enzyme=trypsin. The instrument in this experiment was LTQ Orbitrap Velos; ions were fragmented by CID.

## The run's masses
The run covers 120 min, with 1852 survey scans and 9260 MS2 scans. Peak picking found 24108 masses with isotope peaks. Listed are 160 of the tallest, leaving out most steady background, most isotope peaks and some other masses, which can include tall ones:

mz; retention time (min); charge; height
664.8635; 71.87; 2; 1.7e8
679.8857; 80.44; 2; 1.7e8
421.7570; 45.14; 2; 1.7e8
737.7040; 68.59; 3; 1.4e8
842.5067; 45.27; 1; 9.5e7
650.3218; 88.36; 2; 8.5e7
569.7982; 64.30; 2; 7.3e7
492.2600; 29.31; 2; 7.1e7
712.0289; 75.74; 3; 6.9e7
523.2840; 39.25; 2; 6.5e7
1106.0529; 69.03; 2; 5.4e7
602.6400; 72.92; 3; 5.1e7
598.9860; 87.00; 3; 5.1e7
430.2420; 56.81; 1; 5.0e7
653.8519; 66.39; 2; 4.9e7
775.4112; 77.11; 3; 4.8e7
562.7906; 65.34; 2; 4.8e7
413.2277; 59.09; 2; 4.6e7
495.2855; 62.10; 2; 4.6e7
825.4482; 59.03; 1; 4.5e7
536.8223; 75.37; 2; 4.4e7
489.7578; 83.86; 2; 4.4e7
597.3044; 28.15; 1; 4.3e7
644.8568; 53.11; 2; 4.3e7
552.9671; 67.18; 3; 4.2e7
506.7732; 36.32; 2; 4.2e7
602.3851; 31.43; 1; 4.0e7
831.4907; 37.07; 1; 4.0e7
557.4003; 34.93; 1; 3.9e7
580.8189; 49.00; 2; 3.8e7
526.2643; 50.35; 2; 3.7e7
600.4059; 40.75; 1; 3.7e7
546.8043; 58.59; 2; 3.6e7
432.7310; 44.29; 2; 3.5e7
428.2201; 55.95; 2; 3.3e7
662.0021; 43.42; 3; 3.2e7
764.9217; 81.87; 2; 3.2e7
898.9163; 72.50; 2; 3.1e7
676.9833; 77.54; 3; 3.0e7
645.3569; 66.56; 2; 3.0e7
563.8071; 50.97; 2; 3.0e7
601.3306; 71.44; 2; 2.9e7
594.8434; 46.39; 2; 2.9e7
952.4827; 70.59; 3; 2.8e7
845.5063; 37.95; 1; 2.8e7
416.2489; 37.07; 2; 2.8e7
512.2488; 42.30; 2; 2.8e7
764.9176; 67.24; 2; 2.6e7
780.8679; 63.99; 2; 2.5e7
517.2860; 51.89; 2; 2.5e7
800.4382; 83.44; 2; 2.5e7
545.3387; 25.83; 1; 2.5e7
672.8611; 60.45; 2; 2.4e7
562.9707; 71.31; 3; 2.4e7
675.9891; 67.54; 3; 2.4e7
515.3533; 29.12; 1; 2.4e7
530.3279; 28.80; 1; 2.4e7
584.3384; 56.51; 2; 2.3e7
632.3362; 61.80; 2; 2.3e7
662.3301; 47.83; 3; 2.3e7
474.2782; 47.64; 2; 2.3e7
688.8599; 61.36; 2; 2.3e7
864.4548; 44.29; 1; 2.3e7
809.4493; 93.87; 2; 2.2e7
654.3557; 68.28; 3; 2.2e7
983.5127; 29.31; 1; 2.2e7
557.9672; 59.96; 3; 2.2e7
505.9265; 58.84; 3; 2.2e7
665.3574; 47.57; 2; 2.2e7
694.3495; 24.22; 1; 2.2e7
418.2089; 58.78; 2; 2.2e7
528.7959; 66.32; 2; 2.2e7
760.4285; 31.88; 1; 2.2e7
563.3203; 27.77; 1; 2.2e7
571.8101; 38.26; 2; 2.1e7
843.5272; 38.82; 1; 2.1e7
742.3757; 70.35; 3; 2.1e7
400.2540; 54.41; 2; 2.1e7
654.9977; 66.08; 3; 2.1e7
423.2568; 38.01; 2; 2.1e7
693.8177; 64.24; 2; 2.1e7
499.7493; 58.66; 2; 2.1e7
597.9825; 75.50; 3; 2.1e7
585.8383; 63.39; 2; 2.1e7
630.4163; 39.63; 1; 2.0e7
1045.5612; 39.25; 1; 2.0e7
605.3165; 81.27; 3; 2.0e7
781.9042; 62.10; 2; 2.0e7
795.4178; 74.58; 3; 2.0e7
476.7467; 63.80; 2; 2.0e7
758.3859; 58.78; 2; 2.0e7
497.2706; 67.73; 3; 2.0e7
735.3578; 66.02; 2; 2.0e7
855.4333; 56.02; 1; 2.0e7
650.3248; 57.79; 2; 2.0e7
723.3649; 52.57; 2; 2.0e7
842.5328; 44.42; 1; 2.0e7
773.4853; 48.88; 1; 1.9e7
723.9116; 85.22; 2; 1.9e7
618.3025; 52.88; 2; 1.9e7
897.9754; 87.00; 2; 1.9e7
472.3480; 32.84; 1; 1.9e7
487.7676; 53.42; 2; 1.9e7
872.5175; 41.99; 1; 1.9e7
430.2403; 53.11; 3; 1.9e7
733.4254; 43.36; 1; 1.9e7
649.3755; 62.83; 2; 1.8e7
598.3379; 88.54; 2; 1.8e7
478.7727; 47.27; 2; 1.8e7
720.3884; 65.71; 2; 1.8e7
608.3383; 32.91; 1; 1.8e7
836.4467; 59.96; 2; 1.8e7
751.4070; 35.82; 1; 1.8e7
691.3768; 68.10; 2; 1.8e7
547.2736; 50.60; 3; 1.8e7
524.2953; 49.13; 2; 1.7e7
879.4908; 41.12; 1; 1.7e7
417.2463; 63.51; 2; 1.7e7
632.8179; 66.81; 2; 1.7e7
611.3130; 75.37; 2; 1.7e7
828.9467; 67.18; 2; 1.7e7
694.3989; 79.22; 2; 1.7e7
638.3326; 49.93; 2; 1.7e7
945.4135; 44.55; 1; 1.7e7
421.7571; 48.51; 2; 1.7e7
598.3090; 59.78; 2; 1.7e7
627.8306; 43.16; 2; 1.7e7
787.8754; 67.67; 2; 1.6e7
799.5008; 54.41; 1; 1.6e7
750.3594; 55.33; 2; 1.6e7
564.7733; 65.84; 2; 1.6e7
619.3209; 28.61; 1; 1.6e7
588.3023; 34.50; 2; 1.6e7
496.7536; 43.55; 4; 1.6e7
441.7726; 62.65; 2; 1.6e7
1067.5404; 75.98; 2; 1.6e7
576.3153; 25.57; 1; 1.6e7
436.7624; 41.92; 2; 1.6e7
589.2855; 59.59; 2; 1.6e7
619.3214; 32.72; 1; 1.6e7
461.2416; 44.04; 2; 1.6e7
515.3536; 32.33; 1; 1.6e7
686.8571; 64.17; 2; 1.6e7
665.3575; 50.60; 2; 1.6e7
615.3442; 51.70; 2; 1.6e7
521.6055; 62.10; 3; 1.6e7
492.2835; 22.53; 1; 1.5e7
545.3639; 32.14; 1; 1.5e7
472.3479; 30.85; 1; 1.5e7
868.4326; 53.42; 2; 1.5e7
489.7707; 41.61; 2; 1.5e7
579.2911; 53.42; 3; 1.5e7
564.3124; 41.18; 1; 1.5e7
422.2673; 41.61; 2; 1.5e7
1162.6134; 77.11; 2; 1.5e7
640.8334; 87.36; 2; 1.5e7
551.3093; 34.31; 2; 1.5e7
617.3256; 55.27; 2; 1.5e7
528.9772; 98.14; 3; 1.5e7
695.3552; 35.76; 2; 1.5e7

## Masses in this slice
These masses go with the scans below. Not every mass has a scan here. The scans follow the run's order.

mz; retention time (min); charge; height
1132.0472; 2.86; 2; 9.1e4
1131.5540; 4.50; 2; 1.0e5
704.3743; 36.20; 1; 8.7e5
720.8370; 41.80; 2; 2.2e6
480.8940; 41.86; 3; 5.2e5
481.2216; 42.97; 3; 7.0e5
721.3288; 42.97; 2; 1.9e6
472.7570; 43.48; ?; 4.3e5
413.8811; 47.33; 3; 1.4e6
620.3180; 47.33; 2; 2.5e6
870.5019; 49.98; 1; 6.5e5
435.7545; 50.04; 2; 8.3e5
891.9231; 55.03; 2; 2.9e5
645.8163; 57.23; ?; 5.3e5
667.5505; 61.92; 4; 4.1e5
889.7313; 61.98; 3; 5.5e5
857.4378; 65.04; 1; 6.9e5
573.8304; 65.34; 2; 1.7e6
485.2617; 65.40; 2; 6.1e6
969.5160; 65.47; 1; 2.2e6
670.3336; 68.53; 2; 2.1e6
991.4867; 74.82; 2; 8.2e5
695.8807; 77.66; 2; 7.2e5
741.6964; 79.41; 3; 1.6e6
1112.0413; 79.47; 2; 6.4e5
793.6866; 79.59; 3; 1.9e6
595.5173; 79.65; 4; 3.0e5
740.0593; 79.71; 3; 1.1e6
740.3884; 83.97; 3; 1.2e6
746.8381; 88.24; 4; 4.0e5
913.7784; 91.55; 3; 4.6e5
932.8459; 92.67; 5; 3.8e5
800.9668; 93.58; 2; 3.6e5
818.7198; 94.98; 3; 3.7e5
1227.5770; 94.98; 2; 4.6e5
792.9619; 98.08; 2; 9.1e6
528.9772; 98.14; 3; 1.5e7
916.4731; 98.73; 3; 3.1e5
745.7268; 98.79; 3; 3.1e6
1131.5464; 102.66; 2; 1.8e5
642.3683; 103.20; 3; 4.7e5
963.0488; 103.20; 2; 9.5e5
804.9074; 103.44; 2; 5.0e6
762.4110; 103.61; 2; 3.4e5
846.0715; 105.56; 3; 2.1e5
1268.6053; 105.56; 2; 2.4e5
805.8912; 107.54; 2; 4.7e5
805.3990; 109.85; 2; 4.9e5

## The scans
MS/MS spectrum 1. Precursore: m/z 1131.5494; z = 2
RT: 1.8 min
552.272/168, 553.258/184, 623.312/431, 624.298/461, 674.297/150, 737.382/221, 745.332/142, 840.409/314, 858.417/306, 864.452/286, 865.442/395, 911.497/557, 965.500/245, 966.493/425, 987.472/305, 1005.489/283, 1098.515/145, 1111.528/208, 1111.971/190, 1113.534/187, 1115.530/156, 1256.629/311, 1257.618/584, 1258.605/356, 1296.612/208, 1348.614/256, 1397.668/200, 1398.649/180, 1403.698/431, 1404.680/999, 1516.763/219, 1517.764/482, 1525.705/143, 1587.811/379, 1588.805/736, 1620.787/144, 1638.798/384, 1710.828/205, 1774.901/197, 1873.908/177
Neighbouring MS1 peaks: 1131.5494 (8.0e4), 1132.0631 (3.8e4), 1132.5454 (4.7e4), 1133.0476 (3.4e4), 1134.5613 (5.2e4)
Assignment: TDGDVSVALFQYTGAIAYAN(deam)GK - fair, 80% or other - speculative, 20%
Annotation: 553.258 is y5, 624.298 is y6, 674.297 is b7, 737.382 is y7, 745.332 is b8, 840.409 is b9-H2O, 858.417 is b9, 865.442 is y9, 966.493 is y10, 987.472 is b10-H2O, 1005.489 is b10, 1111.528 is y11-H2O, 1115.530 is b11-H2O, 1257.618 is y12, 1296.612 is b12, 1397.668 is b13, 1404.680 is y13, 1517.764 is y14, 1525.705 is b15, 1588.805 is y15, 1620.787 is b16-H2O, 1638.798 is b16, 1774.901 is y17

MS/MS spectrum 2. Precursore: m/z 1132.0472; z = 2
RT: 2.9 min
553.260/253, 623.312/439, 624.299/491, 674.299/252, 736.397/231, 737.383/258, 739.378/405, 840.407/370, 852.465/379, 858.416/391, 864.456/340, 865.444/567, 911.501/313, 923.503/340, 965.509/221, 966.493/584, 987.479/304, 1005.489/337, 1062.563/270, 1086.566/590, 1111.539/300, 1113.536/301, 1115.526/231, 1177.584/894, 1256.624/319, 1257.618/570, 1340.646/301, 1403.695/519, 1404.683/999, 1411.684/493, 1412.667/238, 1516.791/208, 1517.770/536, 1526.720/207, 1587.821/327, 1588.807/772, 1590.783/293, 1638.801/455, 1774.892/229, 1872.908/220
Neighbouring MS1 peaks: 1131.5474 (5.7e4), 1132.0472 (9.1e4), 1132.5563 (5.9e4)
Assignment: TDGDVSVALFQYTGAIAYAN(deam)GK as its M+1 isotope - good, 90%
Annotation: 553.260 is y5, 624.299 is y6, 674.299 is b7, 737.383 is y7, 840.407 is b9-H2O, 858.416 is b9, 865.444 is y9, 966.493 is y10, 987.479 is b10-H2O, 1005.489 is b10, 1111.539 is y11-H2O, 1115.526 is b11-H2O, 1257.618 is y12, 1404.683 is y13, 1517.770 is y14, 1588.807 is y15, 1638.801 is b16, 1774.892 is y17, 1872.908 is b18

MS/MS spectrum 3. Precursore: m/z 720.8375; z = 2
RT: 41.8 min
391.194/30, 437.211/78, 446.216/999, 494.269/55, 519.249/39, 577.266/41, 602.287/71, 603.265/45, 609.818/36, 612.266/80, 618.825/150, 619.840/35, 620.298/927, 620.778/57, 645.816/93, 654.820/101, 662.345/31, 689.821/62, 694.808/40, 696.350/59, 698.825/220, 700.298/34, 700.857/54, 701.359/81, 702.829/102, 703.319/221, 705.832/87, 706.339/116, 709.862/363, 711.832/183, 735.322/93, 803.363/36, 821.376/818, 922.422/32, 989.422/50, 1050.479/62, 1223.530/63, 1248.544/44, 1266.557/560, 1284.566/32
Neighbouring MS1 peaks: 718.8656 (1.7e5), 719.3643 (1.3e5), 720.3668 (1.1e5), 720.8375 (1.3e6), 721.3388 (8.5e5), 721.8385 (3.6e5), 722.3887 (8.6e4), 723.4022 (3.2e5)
Assignment: SLSFDRDTQTDR - firm, 99%
Annotation: 391.194 is y3, 437.211 is y7-H2O(2+), 446.216 is y7(2+), 519.249 is y4, 577.266 is y9(2+), 602.287 is y5-H2O, 603.265 is y5-NH3, 612.266 is y10-NH3(2+), 620.298 is y5, 620.778 is y10(2+), 711.832 is parent-H2O(2+), 735.322 is y6, 803.363 is b7-H2O, 821.376 is b7, 922.422 is b8, 989.422 is y8-NH3, 1050.479 is b9, 1223.530 is y10-NH3, 1248.544 is b11-H2O, 1266.557 is b11

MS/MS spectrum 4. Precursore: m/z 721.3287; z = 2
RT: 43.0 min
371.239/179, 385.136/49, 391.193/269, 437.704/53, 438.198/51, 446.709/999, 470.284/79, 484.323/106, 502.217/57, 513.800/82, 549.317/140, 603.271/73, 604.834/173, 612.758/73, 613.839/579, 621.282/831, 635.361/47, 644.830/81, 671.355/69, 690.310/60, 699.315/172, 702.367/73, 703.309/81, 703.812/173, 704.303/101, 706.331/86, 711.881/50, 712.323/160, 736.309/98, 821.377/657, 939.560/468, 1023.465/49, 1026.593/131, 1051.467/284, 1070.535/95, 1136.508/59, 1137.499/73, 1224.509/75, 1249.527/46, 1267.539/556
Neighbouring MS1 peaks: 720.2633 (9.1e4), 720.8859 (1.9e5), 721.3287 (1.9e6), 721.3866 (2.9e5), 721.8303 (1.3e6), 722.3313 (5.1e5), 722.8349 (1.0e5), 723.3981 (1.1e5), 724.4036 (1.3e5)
Against scan 3, the neutral mass is about 0.98 Da heavier. Shared peaks include that scan's b7 and y3. Moved by the same mass, divided by the ion's charge: scan 3's b9 to 1051.467, b11 to 1267.539, y5 to 621.282, y6 to 736.309, y7(2+) to 446.709.
Assignment: SLSFDRDTQ(deam)TDR - good, 90%
Annotation: 391.193 is y3, 437.704 is y7-H2O(2+), 438.198 is y7-NH3(2+), 446.709 is y7(2+), 603.271 is y5-H2O, 612.758 is y10-NH3(2+), 621.282 is y5, 712.323 is parent-H2O(2+), 736.309 is y6, 821.377 is b7, 1023.465 is a9, 1051.467 is b9, 1224.509 is y10-NH3, 1249.527 is b11-H2O, 1267.539 is b11

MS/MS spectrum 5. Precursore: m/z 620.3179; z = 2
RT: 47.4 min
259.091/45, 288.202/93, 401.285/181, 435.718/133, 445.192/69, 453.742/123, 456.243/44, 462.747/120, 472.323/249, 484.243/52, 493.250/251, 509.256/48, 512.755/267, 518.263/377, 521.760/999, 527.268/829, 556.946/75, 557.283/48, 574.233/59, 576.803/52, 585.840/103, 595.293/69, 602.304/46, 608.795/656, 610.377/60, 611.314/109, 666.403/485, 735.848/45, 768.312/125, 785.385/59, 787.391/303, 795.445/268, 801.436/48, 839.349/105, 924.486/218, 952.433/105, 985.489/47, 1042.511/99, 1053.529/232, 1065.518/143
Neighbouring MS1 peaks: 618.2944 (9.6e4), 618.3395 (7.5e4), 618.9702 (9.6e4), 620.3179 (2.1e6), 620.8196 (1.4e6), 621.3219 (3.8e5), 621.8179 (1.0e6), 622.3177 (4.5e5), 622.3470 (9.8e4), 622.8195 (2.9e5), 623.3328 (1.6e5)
Assignment: SVQ(deam)EEGHALLR - firm, 99%
Annotation: 259.091 is int(Q(deam)E), 288.202 is y2, 401.285 is y3, 445.192 is b4, 453.742 is y8-H2O(2+), 462.747 is y8(2+), 472.323 is y4, 518.263 is y9-H2O(2+), 527.268 is y9(2+), 574.233 is b5, 576.803 is y10(2+), 611.314 is parent-H2O(2+), 666.403 is y6, 768.312 is b7, 795.445 is y7, 839.349 is b8, 924.486 is y8, 952.433 is b9, 1053.529 is y9, 1065.518 is b10

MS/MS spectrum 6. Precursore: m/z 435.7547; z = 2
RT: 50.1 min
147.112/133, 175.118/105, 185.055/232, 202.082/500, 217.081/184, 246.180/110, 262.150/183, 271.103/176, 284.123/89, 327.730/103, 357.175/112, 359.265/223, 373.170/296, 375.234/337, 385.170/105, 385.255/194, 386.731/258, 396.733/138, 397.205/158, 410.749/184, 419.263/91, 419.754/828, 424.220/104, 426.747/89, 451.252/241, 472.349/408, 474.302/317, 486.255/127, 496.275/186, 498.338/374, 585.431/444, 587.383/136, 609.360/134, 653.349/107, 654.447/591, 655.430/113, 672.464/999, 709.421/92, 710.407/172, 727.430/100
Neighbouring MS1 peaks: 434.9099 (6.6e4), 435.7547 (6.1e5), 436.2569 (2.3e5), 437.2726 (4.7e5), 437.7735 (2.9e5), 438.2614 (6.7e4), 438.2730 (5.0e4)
Assignment: GPQ(deam)LVLSR - good, 95%
Annotation: 175.118 is y1, 262.150 is y2, 284.123 is b3, 375.234 is y3, 397.205 is b4, 426.747 is parent-H2O(2+), 474.302 is y4, 496.275 is b5, 587.383 is y5, 609.360 is b6

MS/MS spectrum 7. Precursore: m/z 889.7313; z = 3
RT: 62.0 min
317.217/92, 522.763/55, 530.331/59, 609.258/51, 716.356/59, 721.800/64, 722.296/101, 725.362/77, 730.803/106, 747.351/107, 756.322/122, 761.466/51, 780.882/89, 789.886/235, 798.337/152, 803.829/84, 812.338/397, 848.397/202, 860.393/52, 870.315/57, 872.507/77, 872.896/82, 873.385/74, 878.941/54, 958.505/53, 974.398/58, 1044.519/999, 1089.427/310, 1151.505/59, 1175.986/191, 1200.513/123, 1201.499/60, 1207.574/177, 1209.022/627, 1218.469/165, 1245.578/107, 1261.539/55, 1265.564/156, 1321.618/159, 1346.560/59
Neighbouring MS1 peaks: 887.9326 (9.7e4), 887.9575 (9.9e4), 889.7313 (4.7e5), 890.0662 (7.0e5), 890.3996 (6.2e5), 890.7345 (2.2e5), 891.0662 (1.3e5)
Assignment: HIDENFMSDEKNYPVTGEEDGLK - firm, 99%
Annotation: 317.217 is y3, 522.763 is y10(2+), 609.258 is b5, 716.356 is y13-H2O(2+), 721.800 is b12-H2O(2+), 722.296 is b12-NH3(2+), 725.362 is y13(2+), 730.803 is b12(2+), 747.351 is y7, 756.322 is b6, 780.882 is y14-H2O(2+), 789.886 is y14(2+), 803.829 is b13-NH3(2+), 812.338 is b13(2+), 848.397 is y8, 974.398 is b8, 1044.519 is y10, 1089.427 is b9, 1151.505 is y20(2+), 1175.986 is b20(2+), 1200.513 is y21-NH3(2+), 1207.574 is y11, 1209.022 is y21(2+), 1218.469 is b10, 1265.564 is y22(2+), 1321.618 is y12, 1346.560 is b11

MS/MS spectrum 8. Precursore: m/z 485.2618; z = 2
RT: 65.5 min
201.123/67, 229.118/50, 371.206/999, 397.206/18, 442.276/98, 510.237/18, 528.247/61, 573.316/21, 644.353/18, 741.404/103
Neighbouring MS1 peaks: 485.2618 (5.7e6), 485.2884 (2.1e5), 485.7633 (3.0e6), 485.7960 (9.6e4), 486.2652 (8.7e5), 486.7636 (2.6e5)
Assignment: DLPAMPGLR - firm, 99%
Annotation: 201.123 is a2, 229.118 is b2, 371.206 is y7(2+), 397.206 is b4, 442.276 is y4, 510.237 is b5-H2O, 528.247 is b5, 573.316 is y5, 644.353 is y6, 741.404 is y7

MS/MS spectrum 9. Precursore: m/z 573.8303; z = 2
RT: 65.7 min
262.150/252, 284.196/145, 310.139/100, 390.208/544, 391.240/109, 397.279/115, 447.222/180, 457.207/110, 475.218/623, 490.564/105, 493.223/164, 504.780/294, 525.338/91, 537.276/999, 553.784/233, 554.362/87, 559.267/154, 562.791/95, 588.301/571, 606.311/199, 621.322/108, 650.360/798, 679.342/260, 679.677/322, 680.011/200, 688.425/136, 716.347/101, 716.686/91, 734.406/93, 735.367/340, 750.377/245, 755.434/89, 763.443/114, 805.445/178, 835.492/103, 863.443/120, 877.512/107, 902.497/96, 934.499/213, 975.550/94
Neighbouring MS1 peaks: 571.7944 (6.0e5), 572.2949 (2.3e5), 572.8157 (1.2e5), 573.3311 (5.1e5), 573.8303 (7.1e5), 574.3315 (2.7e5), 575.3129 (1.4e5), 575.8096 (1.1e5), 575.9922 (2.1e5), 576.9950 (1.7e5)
Assignment: AVAVALTEFPK as its M+1 isotope - fair, 80% or other - speculative, 20%
Annotation: 525.338 is b6, 621.322 is y5, 734.406 is y6, 755.434 is b8, 805.445 is y7, 902.497 is b9, 975.550 is y9

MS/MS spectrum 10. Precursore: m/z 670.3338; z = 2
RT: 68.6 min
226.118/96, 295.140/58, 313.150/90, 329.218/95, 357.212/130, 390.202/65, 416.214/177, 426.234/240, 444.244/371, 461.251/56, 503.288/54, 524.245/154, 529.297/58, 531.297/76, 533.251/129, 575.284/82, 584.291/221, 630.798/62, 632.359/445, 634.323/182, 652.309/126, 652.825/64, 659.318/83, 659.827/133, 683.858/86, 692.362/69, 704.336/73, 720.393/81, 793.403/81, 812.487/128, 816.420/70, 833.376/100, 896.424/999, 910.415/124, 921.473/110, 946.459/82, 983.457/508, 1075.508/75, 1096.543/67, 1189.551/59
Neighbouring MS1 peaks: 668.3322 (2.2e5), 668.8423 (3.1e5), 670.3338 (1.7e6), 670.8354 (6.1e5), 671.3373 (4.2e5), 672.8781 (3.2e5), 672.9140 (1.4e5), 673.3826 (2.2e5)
Assignment: ATALSPFGASFDR - firm, 99%
Annotation: 226.118 is b3-H2O, 329.218 is a4, 357.212 is b4, 426.234 is b5-H2O, 444.244 is b5, 524.245 is y4, 575.284 is y11-H2O(2+), 584.291 is y11(2+), 652.309 is y6, 816.420 is b9, 896.424 is y8, 983.457 is y9, 1096.543 is y10

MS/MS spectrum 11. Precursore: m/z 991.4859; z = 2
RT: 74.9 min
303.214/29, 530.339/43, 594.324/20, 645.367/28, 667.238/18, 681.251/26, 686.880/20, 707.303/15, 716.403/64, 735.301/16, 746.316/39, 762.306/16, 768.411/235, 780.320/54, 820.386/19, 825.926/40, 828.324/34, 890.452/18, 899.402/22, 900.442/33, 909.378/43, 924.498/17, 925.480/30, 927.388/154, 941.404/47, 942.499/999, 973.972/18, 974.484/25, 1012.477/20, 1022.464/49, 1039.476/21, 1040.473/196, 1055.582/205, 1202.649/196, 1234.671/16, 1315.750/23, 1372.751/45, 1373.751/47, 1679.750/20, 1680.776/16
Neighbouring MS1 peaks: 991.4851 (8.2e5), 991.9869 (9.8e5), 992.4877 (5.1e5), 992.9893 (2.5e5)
Assignment: no reliable match

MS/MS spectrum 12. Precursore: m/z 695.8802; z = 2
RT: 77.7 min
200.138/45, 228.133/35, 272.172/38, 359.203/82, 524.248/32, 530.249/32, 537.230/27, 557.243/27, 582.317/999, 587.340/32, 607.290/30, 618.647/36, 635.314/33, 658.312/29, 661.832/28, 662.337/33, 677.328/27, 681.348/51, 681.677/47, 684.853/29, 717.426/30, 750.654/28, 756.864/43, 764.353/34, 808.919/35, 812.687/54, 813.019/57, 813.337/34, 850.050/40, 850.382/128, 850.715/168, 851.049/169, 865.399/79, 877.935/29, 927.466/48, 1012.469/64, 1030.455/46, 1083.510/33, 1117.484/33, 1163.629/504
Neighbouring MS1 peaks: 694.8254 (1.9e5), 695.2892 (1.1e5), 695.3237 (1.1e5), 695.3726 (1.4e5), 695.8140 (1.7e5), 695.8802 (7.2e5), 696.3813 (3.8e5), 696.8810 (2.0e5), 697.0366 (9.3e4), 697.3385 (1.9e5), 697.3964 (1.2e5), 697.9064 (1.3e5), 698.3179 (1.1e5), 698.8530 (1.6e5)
Assignment: NVLAIATGISDGMK as its M+1 isotope - tentative, 55% or other - tentative, 45%
Annotation: 537.230 is y5

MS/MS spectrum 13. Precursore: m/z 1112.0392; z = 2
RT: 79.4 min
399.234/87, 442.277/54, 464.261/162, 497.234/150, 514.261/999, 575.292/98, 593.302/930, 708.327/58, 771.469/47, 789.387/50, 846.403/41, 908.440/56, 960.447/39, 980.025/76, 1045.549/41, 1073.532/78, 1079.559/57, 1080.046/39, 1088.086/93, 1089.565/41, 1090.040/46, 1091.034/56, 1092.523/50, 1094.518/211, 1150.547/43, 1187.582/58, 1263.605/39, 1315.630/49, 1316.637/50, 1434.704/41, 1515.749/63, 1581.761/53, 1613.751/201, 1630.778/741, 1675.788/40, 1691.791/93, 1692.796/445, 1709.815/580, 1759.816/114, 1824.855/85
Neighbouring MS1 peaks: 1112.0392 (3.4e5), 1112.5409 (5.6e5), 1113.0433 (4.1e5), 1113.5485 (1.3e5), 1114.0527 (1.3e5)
Assignment: RLEDQFGNINQSLDEFAAR - firm, 99%
Annotation: 399.234 is b3, 464.261 is y4, 497.234 is b4-NH3, 514.261 is b4, 575.292 is y5-H2O, 593.302 is y5, 708.327 is y6, 789.387 is b6, 846.403 is b7, 908.440 is y8, 960.447 is b8, 1073.532 is b9, 1150.547 is y10, 1187.582 is b10, 1315.630 is b11, 1316.637 is b11+i, 1434.704 is y13, 1515.749 is b13, 1581.761 is y14, 1613.751 is b14-NH3, 1630.778 is b14, 1691.791 is y15-H2O, 1692.796 is y15-NH3, 1709.815 is y15, 1759.816 is b15, 1824.855 is y16

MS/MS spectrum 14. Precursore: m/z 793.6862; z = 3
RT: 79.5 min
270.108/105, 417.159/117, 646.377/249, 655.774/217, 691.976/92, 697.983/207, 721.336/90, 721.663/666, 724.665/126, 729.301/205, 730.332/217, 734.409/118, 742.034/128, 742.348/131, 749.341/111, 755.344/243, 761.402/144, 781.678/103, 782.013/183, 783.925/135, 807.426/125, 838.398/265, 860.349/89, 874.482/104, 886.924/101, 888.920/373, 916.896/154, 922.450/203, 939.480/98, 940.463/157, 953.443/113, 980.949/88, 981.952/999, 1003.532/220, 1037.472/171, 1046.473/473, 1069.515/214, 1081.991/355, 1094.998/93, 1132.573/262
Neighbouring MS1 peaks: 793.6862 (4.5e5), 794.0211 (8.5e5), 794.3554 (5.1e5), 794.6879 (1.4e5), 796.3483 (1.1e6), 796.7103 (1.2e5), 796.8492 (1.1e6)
Assignment: DTAEGETGHAFGHFDFLKEVGD - firm, 99%
Annotation: 270.108 is b3-H2O, 417.159 is b4, 655.774 is b13(2+), 697.983 is y19(3+), 721.663 is y20(3+), 729.301 is b14(2+), 755.344 is y21(3+), 807.426 is y7, 838.398 is y15(2+), 860.349 is b16(2+), 888.920 is y16(2+), 916.896 is b17(2+), 922.450 is y8, 953.443 is y17(2+), 980.949 is b18(2+), 981.952 is y18(2+), 1037.472 is y19-H2O(2+), 1046.473 is y19(2+), 1069.515 is y9, 1081.991 is y20(2+), 1094.998 is b20(2+)

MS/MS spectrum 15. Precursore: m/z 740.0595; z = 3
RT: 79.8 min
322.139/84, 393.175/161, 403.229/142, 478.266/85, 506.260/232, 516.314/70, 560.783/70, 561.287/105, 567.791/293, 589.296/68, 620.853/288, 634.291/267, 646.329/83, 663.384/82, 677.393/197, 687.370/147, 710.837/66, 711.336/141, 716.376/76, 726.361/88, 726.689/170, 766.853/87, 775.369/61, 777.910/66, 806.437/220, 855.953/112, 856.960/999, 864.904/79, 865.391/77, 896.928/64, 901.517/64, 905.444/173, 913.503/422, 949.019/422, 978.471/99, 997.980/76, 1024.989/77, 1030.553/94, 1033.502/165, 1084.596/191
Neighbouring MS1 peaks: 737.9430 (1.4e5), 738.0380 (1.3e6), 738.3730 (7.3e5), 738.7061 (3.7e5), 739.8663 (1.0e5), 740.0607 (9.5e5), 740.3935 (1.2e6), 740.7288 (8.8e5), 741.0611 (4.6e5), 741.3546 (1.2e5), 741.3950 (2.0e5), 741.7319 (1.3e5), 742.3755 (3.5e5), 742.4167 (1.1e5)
Assignment: TGYAITEEIRPETLQEIVR - firm, 99%
Annotation: 322.139 is b3, 393.175 is b4, 478.266 is a5, 506.260 is b5, 516.314 is y4, 567.791 is b10(2+), 589.296 is b6-H2O, 620.853 is y10(2+), 677.393 is y11(2+), 687.370 is y17(3+), 806.437 is y13(2+), 856.960 is y14(2+), 865.391 is b8, 913.503 is y15(2+), 949.019 is y16(2+), 978.471 is b9, 1030.553 is y17(2+), 1084.596 is y9

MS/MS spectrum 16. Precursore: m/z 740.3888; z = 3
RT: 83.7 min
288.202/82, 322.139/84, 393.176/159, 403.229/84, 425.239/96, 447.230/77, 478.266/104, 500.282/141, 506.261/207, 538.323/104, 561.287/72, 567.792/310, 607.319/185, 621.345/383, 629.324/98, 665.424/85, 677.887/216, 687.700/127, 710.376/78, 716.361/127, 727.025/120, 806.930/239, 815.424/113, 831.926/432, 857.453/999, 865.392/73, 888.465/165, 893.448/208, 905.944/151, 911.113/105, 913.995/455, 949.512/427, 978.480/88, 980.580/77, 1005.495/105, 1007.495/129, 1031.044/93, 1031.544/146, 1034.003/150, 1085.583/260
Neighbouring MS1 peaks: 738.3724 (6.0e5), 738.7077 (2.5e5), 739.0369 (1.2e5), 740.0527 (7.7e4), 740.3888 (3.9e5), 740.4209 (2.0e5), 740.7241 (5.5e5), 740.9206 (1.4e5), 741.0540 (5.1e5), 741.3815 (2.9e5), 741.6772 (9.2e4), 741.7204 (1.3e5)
Against scan 15, this peptide measures about 0.99 Da heavier. Recurring here: that scan's b3, b4, b5, b8, b9 and b10(2+). Shifted by that mass, divided by the ion's charge: that scan's y9 to 1085.583, y10(2+) to 621.345, y11(2+) to 677.887, y13(2+) to 806.930, y14(2+) to 857.453.
Assignment: TGYAITEEIRPETLQ(deam)EIVR - fair, 80% or other - speculative, 20%
Annotation: 322.139 is b3, 393.176 is b4, 478.266 is a5, 506.261 is b5, 567.792 is b10(2+), 621.345 is y10(2+), 677.887 is y11(2+), 687.700 is y17(3+), 806.930 is y13(2+), 857.453 is y14(2+), 865.392 is b8, 913.995 is y15(2+), 949.512 is y16(2+), 978.480 is b9, 1031.044 is y17(2+), 1031.544 is y17(2+)+i, 1085.583 is y9

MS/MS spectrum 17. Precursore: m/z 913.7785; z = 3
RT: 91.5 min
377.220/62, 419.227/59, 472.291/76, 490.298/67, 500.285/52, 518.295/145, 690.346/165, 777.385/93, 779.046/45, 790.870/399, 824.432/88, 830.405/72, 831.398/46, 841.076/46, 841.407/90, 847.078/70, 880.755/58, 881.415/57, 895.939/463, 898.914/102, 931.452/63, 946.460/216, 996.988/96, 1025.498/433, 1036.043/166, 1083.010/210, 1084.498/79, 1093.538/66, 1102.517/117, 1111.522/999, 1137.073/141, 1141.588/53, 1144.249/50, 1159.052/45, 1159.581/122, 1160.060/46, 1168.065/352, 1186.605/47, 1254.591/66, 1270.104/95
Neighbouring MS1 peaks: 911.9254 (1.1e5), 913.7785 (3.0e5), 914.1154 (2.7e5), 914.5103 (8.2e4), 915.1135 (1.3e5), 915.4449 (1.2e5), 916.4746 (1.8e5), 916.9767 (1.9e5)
Assignment: VTGFLGN(deam)GTTPIPMSN(deam)REVSELFDR - good, 90%
Annotation: 419.227 is int(TGFL), 490.298 is a5, 500.285 is b5-H2O, 518.295 is b5, 690.346 is b7, 790.870 is y13(2+), 830.405 is b9-H2O, 847.078 is y23(3+), 880.755 is y24(3+), 895.939 is y15(2+), 931.452 is b10-H2O, 946.460 is y16(2+), 996.988 is y17(2+), 1025.498 is y18(2+), 1083.010 is y19(2+), 1102.517 is y20-H2O(2+), 1111.522 is y20(2+), 1141.588 is b12-H2O, 1159.052 is y21-H2O(2+), 1168.065 is y21(2+), 1270.104 is y23(2+)

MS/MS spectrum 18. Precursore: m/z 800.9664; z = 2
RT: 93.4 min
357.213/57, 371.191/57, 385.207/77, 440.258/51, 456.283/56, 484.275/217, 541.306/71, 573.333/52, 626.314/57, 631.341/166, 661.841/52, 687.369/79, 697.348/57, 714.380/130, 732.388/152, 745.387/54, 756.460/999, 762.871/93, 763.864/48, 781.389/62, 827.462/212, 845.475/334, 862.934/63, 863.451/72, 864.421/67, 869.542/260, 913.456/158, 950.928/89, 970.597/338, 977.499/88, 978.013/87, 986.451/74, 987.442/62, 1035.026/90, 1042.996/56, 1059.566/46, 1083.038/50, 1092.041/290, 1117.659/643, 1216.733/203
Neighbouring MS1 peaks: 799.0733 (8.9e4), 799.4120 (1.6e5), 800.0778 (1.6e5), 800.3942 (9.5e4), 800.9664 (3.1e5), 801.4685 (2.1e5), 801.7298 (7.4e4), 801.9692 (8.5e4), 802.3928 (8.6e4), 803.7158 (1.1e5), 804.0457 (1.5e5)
Assignment: IGDVVFTLPSVAALAK - good, 90%
Annotation: 357.213 is a4, 371.191 is int(GDVV), 385.207 is b4, 456.283 is y5-NH3, 484.275 is b5, 631.341 is b6, 714.380 is b7-H2O, 732.388 is b7, 756.460 is y8, 827.462 is b8-H2O, 845.475 is b8, 869.542 is y9, 970.597 is y10, 1117.659 is y11, 1216.733 is y12

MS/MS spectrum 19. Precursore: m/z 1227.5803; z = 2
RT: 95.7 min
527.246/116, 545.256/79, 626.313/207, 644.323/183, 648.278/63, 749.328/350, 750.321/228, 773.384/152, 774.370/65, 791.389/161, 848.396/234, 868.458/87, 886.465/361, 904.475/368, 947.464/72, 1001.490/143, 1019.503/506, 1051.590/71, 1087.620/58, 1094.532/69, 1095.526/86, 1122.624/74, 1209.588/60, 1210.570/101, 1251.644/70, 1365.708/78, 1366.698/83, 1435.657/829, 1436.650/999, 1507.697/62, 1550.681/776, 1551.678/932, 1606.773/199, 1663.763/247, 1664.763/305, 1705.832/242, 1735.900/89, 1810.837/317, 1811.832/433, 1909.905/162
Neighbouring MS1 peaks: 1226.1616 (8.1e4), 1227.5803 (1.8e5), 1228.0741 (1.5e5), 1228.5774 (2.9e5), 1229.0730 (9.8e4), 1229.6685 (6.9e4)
Assignment: GSAETVVFLDPEDFVVTEENEK - firm, 99%
Annotation: 527.246 is b6-H2O, 545.256 is b6, 626.313 is b7-H2O, 644.323 is b7, 648.278 is y5, 749.328 is y6, 773.384 is b8-H2O, 791.389 is b8, 848.396 is y7, 886.465 is b9-H2O, 904.475 is b9, 947.464 is y8, 1001.490 is b10-H2O, 1019.503 is b10, 1094.532 is y9, 1095.526 is y9+i, 1435.657 is y12, 1436.650 is y12+i, 1507.697 is b14, 1550.681 is y13, 1551.678 is y13+i, 1606.773 is b15, 1663.763 is y14, 1664.763 is y14+i, 1705.832 is b16, 1810.837 is y15, 1811.832 is y15+i, 1909.905 is y16

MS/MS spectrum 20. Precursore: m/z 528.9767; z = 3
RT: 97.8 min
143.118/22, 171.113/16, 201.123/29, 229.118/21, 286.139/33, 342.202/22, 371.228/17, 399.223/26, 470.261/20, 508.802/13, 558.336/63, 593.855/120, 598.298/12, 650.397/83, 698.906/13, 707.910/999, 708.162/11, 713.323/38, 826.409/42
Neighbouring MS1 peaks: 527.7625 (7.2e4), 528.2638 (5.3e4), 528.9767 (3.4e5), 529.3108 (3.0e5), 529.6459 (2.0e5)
Assignment: GIDLAVASIIN(deam)ELKK - fair, 75% or other - speculative, 25%
Annotation: 143.118 is a2, 171.113 is b2, 201.123 is int(SI), 229.118 is int(ID), 286.139 is b3, 342.202 is int(IDL), 371.228 is a4, 399.223 is b4, 470.261 is b5, 508.802 is y9(2+), 558.336 is y10(2+), 593.855 is y11(2+), 650.397 is y12(2+), 698.906 is y13-H2O(2+), 707.910 is y13(2+)

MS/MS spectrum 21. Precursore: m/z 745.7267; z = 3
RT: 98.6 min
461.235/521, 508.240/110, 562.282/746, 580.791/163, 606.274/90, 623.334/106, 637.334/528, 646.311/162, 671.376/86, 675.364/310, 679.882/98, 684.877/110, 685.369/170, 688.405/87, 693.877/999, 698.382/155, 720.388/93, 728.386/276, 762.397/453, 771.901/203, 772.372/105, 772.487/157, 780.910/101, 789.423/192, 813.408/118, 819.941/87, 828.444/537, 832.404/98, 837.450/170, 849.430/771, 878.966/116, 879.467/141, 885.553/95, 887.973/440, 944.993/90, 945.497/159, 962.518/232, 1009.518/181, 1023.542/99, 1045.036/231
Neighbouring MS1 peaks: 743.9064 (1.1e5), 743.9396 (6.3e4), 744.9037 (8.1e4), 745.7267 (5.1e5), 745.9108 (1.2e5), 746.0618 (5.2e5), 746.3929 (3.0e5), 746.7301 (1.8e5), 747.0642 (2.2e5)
Assignment: SSVSNLKEVTDILSSITNEAK - firm, 99%
Annotation: 461.235 is y4, 562.282 is y5, 580.791 is b11(2+), 637.334 is b12(2+), 675.364 is y6, 684.877 is b13-H2O(2+), 685.369 is b13-NH3(2+), 693.877 is b13(2+), 698.382 is b7-H2O, 728.386 is b14-H2O(2+), 762.397 is y7, 771.901 is b15-H2O(2+), 780.910 is b15(2+), 828.444 is b16-H2O(2+), 832.404 is y8-NH3, 837.450 is b16(2+), 849.430 is y8, 878.966 is b17-H2O(2+), 879.467 is b17-NH3(2+), 887.973 is b17(2+), 944.993 is b18(2+), 945.497 is b18(2+)+i, 962.518 is y9, 1009.518 is b19(2+), 1045.036 is b20(2+)

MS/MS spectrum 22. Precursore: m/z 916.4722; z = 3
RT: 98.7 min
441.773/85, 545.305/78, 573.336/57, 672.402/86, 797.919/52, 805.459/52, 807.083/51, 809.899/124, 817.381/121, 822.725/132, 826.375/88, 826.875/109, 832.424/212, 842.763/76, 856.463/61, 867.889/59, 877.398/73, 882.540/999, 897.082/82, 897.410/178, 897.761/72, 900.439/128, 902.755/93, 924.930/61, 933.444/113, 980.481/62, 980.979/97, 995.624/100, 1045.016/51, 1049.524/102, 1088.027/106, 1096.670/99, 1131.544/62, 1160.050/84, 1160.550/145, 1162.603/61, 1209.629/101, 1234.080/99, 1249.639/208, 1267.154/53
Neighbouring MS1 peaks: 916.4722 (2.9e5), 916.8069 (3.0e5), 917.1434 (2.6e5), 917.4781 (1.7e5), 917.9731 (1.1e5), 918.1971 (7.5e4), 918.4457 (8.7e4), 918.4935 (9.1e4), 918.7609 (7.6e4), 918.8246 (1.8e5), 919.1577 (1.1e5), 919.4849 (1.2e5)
Assignment: LTDPVTEDFFKDNETLPIVAVVER - good, 90%
Annotation: 441.773 is y8(2+), 573.336 is y5, 672.402 is y6, 826.375 is b14(2+), 826.875 is b14(2+)+i, 867.889 is b15-H2O(2+), 882.540 is y8, 924.930 is b16-NH3(2+), 933.444 is b16(2+), 995.624 is y9, 1096.670 is y10, 1209.629 is y21(2+), 1267.154 is y22(2+)

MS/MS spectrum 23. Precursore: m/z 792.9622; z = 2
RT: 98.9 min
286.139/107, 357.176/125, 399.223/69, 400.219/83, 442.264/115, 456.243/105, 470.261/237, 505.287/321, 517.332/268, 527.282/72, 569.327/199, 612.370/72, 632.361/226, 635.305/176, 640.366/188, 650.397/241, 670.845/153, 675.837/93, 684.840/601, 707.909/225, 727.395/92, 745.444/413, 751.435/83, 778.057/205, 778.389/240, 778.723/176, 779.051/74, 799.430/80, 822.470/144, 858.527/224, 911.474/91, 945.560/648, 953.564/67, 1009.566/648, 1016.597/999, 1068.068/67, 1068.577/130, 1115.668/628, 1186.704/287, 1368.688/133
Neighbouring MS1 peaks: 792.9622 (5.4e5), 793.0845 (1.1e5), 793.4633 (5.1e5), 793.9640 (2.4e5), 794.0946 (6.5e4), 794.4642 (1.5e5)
Assignment: GIDLAVASIIN(deam)ELKK - firm, 99%
Annotation: 286.139 is b3, 399.223 is b4, 442.264 is a5, 470.261 is b5, 517.332 is y4, 569.327 is b6, 612.370 is a7, 632.361 is y5, 640.366 is b7, 650.397 is y12(2+), 707.909 is y13(2+), 727.395 is b8, 745.444 is y6, 822.470 is b9-H2O, 858.527 is y7, 945.560 is y8, 953.564 is b10, 1016.597 is y9, 1115.668 is y10, 1186.704 is y11

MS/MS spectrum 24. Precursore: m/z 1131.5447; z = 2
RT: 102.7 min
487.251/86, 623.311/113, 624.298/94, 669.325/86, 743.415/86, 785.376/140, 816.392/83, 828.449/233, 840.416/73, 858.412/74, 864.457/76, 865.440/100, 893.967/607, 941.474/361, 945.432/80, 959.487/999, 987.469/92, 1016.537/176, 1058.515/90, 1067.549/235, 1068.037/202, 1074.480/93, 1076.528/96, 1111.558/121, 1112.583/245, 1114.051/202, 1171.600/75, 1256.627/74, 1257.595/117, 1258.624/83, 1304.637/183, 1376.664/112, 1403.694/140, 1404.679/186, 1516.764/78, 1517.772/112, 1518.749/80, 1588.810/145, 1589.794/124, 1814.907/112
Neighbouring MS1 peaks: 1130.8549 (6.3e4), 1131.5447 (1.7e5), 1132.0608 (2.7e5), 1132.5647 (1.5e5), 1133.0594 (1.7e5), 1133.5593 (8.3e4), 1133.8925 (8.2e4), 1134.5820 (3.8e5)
Assignment: TDGDVSVALFQYTGAIAYAN(deam)GK - tentative, 60% or TDGDVSVALFQ(deam)YTGAIAYANGK - speculative, 10% or other - speculative, 30%
Same sequence; the site is what is uncertain.
Annotation (top candidate): 624.298 is y6, 840.416 is b9-H2O, 858.412 is b9, 865.440 is y9, 987.469 is b10-H2O, 1111.558 is y11-H2O, 1257.595 is y12, 1404.679 is y13, 1517.772 is y14, 1588.810 is y15

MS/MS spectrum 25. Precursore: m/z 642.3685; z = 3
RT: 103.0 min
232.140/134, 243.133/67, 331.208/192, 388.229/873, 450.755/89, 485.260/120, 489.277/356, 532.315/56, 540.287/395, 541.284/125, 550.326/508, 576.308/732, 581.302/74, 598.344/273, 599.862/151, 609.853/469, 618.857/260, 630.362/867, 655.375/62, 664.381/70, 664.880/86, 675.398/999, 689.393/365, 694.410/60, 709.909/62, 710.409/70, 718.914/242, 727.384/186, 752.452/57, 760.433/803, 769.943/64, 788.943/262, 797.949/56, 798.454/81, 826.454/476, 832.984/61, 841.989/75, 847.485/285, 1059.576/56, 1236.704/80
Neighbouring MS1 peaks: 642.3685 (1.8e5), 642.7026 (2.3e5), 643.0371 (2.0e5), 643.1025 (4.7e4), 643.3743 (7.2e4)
Assignment: IEELIEVPVTILSTGVGR - firm, 99%
Annotation: 232.140 is y2, 243.133 is b2, 331.208 is y3, 388.229 is y4, 485.260 is b4, 489.277 is y5, 550.326 is y11(2+), 576.308 is y6, 598.344 is b5, 599.862 is y12(2+), 655.375 is y13-H2O(2+), 664.381 is y13(2+), 664.880 is y13(2+)+i, 689.393 is y7, 727.384 is b6, 798.454 is a7, 826.454 is b7, 832.984 is y16-H2O(2+), 841.989 is y16(2+), 1236.704 is b11

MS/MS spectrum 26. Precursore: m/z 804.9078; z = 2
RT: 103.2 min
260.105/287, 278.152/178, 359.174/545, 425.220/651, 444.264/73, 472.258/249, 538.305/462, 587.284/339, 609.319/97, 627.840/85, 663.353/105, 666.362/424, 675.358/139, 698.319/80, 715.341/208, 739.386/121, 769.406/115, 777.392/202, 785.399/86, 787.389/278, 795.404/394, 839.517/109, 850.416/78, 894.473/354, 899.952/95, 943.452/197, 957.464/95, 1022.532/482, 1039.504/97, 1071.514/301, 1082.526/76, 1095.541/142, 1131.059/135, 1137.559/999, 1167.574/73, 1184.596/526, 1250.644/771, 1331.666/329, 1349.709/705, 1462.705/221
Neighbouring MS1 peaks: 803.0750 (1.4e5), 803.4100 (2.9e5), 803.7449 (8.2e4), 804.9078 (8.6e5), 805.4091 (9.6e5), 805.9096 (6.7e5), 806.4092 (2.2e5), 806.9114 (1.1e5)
Assignment: MQVLDQVEQLFMK - firm, 99%
Annotation: 260.105 is b2, 278.152 is y2, 359.174 is b3, 425.220 is y3, 444.264 is a4, 472.258 is b4, 538.305 is y4, 587.284 is b5, 666.362 is y5, 675.358 is y11(2+), 698.319 is b6-NH3, 715.341 is b6, 739.386 is y12(2+), 777.392 is y6-H2O, 795.404 is y6, 894.473 is y7, 943.452 is b8, 1022.532 is y8, 1071.514 is b9, 1137.559 is y9, 1167.574 is b10-NH3, 1184.596 is b10, 1250.644 is y10, 1331.666 is b11, 1349.709 is y11, 1462.705 is b12

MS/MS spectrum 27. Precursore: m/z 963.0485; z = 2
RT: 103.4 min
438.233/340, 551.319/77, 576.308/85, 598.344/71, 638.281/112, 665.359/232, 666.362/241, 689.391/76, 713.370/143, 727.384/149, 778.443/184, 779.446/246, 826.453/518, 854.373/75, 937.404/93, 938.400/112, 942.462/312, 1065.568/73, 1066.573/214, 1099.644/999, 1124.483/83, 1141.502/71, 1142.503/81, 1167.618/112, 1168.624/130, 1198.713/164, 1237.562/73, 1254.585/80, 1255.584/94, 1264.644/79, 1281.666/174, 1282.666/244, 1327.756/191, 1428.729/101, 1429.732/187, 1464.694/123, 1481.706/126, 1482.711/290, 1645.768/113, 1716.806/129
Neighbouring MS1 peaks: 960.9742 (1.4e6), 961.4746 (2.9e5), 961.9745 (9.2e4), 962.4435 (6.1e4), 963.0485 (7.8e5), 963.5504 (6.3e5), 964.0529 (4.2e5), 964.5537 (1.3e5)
Same neutral mass as scan 25, in a different charge state and at about the same time. Shared peaks include scan 25's b5, b6, b7, y6 and y7.
Assignment: IEELIEVPVTILSTGVGR - good, 90%
Annotation: 576.308 is y6, 598.344 is b5, 689.391 is y7, 727.384 is b6, 826.453 is b7, 1099.644 is y11, 1198.713 is y12, 1327.756 is y13

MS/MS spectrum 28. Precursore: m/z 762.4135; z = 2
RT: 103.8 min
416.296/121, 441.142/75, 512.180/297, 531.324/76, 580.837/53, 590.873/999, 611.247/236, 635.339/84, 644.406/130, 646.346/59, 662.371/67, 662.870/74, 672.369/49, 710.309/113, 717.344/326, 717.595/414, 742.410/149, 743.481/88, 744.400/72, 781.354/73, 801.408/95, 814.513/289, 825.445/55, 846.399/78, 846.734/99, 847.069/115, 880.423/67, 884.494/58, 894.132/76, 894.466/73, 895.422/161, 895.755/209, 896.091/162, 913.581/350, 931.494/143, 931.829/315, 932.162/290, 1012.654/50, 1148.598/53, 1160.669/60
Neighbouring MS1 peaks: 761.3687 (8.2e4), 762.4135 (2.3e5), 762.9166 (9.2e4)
Assignment: DIFLGTMISGIVQ(deam)K as its M+1 isotope - tentative, 45% or YADALTALKGMLEK - speculative, 10% or other - tentative, 45%
Annotation (top candidate): 1148.598 is b11

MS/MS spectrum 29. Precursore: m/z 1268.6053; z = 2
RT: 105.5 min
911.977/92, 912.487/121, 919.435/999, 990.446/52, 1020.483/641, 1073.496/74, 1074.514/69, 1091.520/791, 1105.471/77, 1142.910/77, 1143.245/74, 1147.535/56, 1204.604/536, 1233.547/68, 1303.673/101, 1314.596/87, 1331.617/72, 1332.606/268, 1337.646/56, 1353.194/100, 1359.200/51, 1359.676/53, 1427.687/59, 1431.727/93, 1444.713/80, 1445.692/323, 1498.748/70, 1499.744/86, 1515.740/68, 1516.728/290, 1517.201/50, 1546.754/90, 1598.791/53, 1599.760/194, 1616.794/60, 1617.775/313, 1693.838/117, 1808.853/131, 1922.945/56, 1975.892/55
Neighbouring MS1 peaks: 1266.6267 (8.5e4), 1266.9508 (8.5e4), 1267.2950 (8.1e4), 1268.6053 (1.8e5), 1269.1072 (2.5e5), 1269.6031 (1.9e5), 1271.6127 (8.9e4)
Assignment: IQ(deam)EGWLDFDQVIATPDMMAAVGK - good, 85% or other - speculative, 15%
Annotation: 919.435 is y9, 990.446 is b8, 1020.483 is y10, 1091.520 is y11, 1105.471 is b9, 1147.535 is y21(2+), 1204.604 is y12, 1233.547 is b10, 1303.673 is y13, 1314.596 is b11-H2O, 1332.606 is b11, 1427.687 is b12-H2O, 1431.727 is y14, 1445.692 is b12, 1516.728 is b13, 1546.754 is y15, 1599.760 is b14-H2O, 1617.775 is b14, 1693.838 is y16, 1808.853 is y17

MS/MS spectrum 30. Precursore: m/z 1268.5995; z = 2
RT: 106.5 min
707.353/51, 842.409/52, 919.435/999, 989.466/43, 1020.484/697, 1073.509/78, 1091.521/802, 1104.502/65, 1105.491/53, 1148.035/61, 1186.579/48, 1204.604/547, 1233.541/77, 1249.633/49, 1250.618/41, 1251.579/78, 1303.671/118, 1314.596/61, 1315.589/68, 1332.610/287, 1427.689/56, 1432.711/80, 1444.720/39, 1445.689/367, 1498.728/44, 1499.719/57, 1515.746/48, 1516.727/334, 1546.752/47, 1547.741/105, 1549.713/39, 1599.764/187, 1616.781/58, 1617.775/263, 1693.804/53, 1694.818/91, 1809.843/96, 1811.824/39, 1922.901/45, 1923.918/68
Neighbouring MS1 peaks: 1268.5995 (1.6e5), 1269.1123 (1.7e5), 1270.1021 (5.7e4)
Same precursor as scan 29. A modification may sit on another residue here, which would move the fragments between the two sites. Shared peaks include that scan's b12, b13, b14, y9, y10, y11, y12 and y13.
Assignment: IQEGWLDFDQ(deam)VIATPDMMAAVGK - firm, 99%
Annotation: 707.353 is y7, 842.409 is b7, 919.435 is y9, 989.466 is b8, 1020.484 is y10, 1073.509 is y11-H2O, 1091.521 is y11, 1104.502 is b9, 1148.035 is y21(2+), 1204.604 is y12, 1233.541 is b10, 1303.671 is y13, 1314.596 is b11-H2O, 1315.589 is b11-NH3, 1332.610 is b11, 1427.689 is b12-H2O, 1432.711 is y14, 1445.689 is b12, 1498.728 is b13-H2O, 1499.719 is b13-H2O+i, 1516.727 is b13, 1547.741 is y15, 1599.764 is b14-H2O, 1617.775 is b14, 1694.818 is y16, 1809.843 is y17, 1922.901 is y18, 1923.918 is y18+i

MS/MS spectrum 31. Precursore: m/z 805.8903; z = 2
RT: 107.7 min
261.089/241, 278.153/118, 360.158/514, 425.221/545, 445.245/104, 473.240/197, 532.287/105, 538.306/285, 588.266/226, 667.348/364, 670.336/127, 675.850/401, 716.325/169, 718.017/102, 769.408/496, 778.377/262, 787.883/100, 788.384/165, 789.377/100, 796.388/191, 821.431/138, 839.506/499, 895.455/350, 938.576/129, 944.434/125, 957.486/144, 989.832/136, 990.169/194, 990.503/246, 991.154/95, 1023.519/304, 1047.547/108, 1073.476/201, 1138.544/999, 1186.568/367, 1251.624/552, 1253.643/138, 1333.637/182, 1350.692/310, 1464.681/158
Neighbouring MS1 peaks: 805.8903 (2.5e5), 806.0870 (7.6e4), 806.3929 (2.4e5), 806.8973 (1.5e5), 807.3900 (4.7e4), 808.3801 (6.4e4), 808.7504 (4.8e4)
Relative to scan 26, this peptide measures about 1.97 Da heavier. The peaks in common include scan 26's y2, y3 and y4. Shifted by that mass: that scan's b9 to 1073.476, b10 to 1186.568, b11 to 1333.637, b12 to 1464.681.
Assignment: MQ(deam)VLDQVEQ(deam)LFMK - good, 95%
Annotation: 261.089 is b2, 278.153 is y2, 360.158 is b3, 425.221 is y3, 445.245 is a4, 473.240 is b4, 538.306 is y4, 588.266 is b5, 667.348 is y5, 675.850 is y11(2+), 716.325 is b6, 778.377 is y6-H2O, 796.388 is y6, 895.455 is y7, 944.434 is b8, 1023.519 is y8, 1073.476 is b9, 1138.544 is y9, 1186.568 is b10, 1251.624 is y10, 1333.637 is b11, 1350.692 is y11, 1464.681 is b12

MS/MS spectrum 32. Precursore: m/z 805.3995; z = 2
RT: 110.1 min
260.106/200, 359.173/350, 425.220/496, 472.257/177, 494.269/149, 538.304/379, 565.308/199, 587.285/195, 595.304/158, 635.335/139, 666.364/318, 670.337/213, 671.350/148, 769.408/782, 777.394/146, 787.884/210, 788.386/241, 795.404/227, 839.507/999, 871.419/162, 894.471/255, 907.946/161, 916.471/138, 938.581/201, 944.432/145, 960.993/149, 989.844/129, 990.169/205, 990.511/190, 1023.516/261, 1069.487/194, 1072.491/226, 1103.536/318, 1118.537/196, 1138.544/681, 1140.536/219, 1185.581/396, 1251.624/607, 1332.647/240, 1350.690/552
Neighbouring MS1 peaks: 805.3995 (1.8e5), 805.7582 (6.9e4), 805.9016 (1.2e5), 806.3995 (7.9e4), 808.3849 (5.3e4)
Against scan 31, this peptide measures about 0.98 Da lighter. Shared peaks include that scan's b8, y3, y4, y8, y9, y10 and y11. Shifted by that mass: scan 31's b2 to 260.106, b3 to 359.173, b4 to 472.257, b5 to 587.285, b9 to 1072.491.
Assignment: MQVLDQ(deam)VEQLFMK - firm, 99%
Annotation: 260.106 is b2, 359.173 is b3, 425.220 is y3, 472.257 is b4, 538.304 is y4, 587.285 is b5, 666.364 is y5, 777.394 is y6-H2O, 795.404 is y6, 894.471 is y7, 944.432 is b8, 1023.516 is y8, 1072.491 is b9, 1138.544 is y9, 1185.581 is b10, 1251.624 is y10, 1332.647 is b11, 1350.690 is y11

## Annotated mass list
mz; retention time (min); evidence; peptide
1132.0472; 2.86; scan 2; TDGDVSVALFQYTGAIAYAN(deam)GK as its M+1 isotope
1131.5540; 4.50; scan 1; TDGDVSVALFQYTGAIAYAN(deam)GK (uncertain)
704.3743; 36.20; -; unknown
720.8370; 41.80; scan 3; SLSFDRDTQTDR
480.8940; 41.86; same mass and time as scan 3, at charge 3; SLSFDRDTQTDR
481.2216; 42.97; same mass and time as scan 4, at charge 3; SLSFDRDTQ(deam)TDR
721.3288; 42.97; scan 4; SLSFDRDTQ(deam)TDR
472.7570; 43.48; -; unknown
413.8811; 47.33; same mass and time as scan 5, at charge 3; SVQ(deam)EEGHALLR
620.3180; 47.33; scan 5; SVQ(deam)EEGHALLR
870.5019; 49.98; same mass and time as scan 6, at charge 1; GPQ(deam)LVLSR
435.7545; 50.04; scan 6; GPQ(deam)LVLSR
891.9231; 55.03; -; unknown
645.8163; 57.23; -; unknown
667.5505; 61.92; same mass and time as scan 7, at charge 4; HIDENFMSDEKNYPVTGEEDGLK
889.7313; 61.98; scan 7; HIDENFMSDEKNYPVTGEEDGLK
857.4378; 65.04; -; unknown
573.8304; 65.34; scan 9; AVAVALTEFPK as its M+1 isotope (uncertain)
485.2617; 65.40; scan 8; DLPAMPGLR
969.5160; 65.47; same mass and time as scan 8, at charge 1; DLPAMPGLR
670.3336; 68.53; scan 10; ATALSPFGASFDR
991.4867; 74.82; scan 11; unknown
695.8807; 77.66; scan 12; NVLAIATGISDGMK as its M+1 isotope (uncertain)
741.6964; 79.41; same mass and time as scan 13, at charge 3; RLEDQFGNINQSLDEFAAR
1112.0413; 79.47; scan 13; RLEDQFGNINQSLDEFAAR
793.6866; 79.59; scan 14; DTAEGETGHAFGHFDFLKEVGD
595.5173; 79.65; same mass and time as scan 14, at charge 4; DTAEGETGHAFGHFDFLKEVGD
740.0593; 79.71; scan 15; TGYAITEEIRPETLQEIVR
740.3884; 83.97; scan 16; TGYAITEEIRPETLQ(deam)EIVR (uncertain)
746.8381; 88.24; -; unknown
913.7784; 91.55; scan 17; VTGFLGN(deam)GTTPIPMSN(deam)REVSELFDR
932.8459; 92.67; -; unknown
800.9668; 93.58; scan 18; IGDVVFTLPSVAALAK
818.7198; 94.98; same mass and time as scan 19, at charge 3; GSAETVVFLDPEDFVVTEENEK
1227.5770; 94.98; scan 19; GSAETVVFLDPEDFVVTEENEK
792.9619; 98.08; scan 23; GIDLAVASIIN(deam)ELKK
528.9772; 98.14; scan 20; GIDLAVASIIN(deam)ELKK (uncertain)
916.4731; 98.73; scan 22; LTDPVTEDFFKDNETLPIVAVVER
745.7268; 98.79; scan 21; SSVSNLKEVTDILSSITNEAK
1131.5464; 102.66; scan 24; TDGDVSVALFQYTGAIAYAN(deam)GK (uncertain)
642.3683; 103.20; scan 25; IEELIEVPVTILSTGVGR
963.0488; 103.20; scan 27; IEELIEVPVTILSTGVGR
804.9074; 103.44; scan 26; MQVLDQVEQLFMK
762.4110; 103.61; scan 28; DIFLGTMISGIVQ(deam)K as its M+1 isotope (only a guess)
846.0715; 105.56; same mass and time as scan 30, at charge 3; IQEGWLDFDQ(deam)VIATPDMMAAVGK
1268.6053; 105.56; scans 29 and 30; IQEGWLDFDQ(deam)VIATPDMMAAVGK
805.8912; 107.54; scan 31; MQ(deam)VLDQVEQ(deam)LFMK
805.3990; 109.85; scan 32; MQVLDQ(deam)VEQLFMK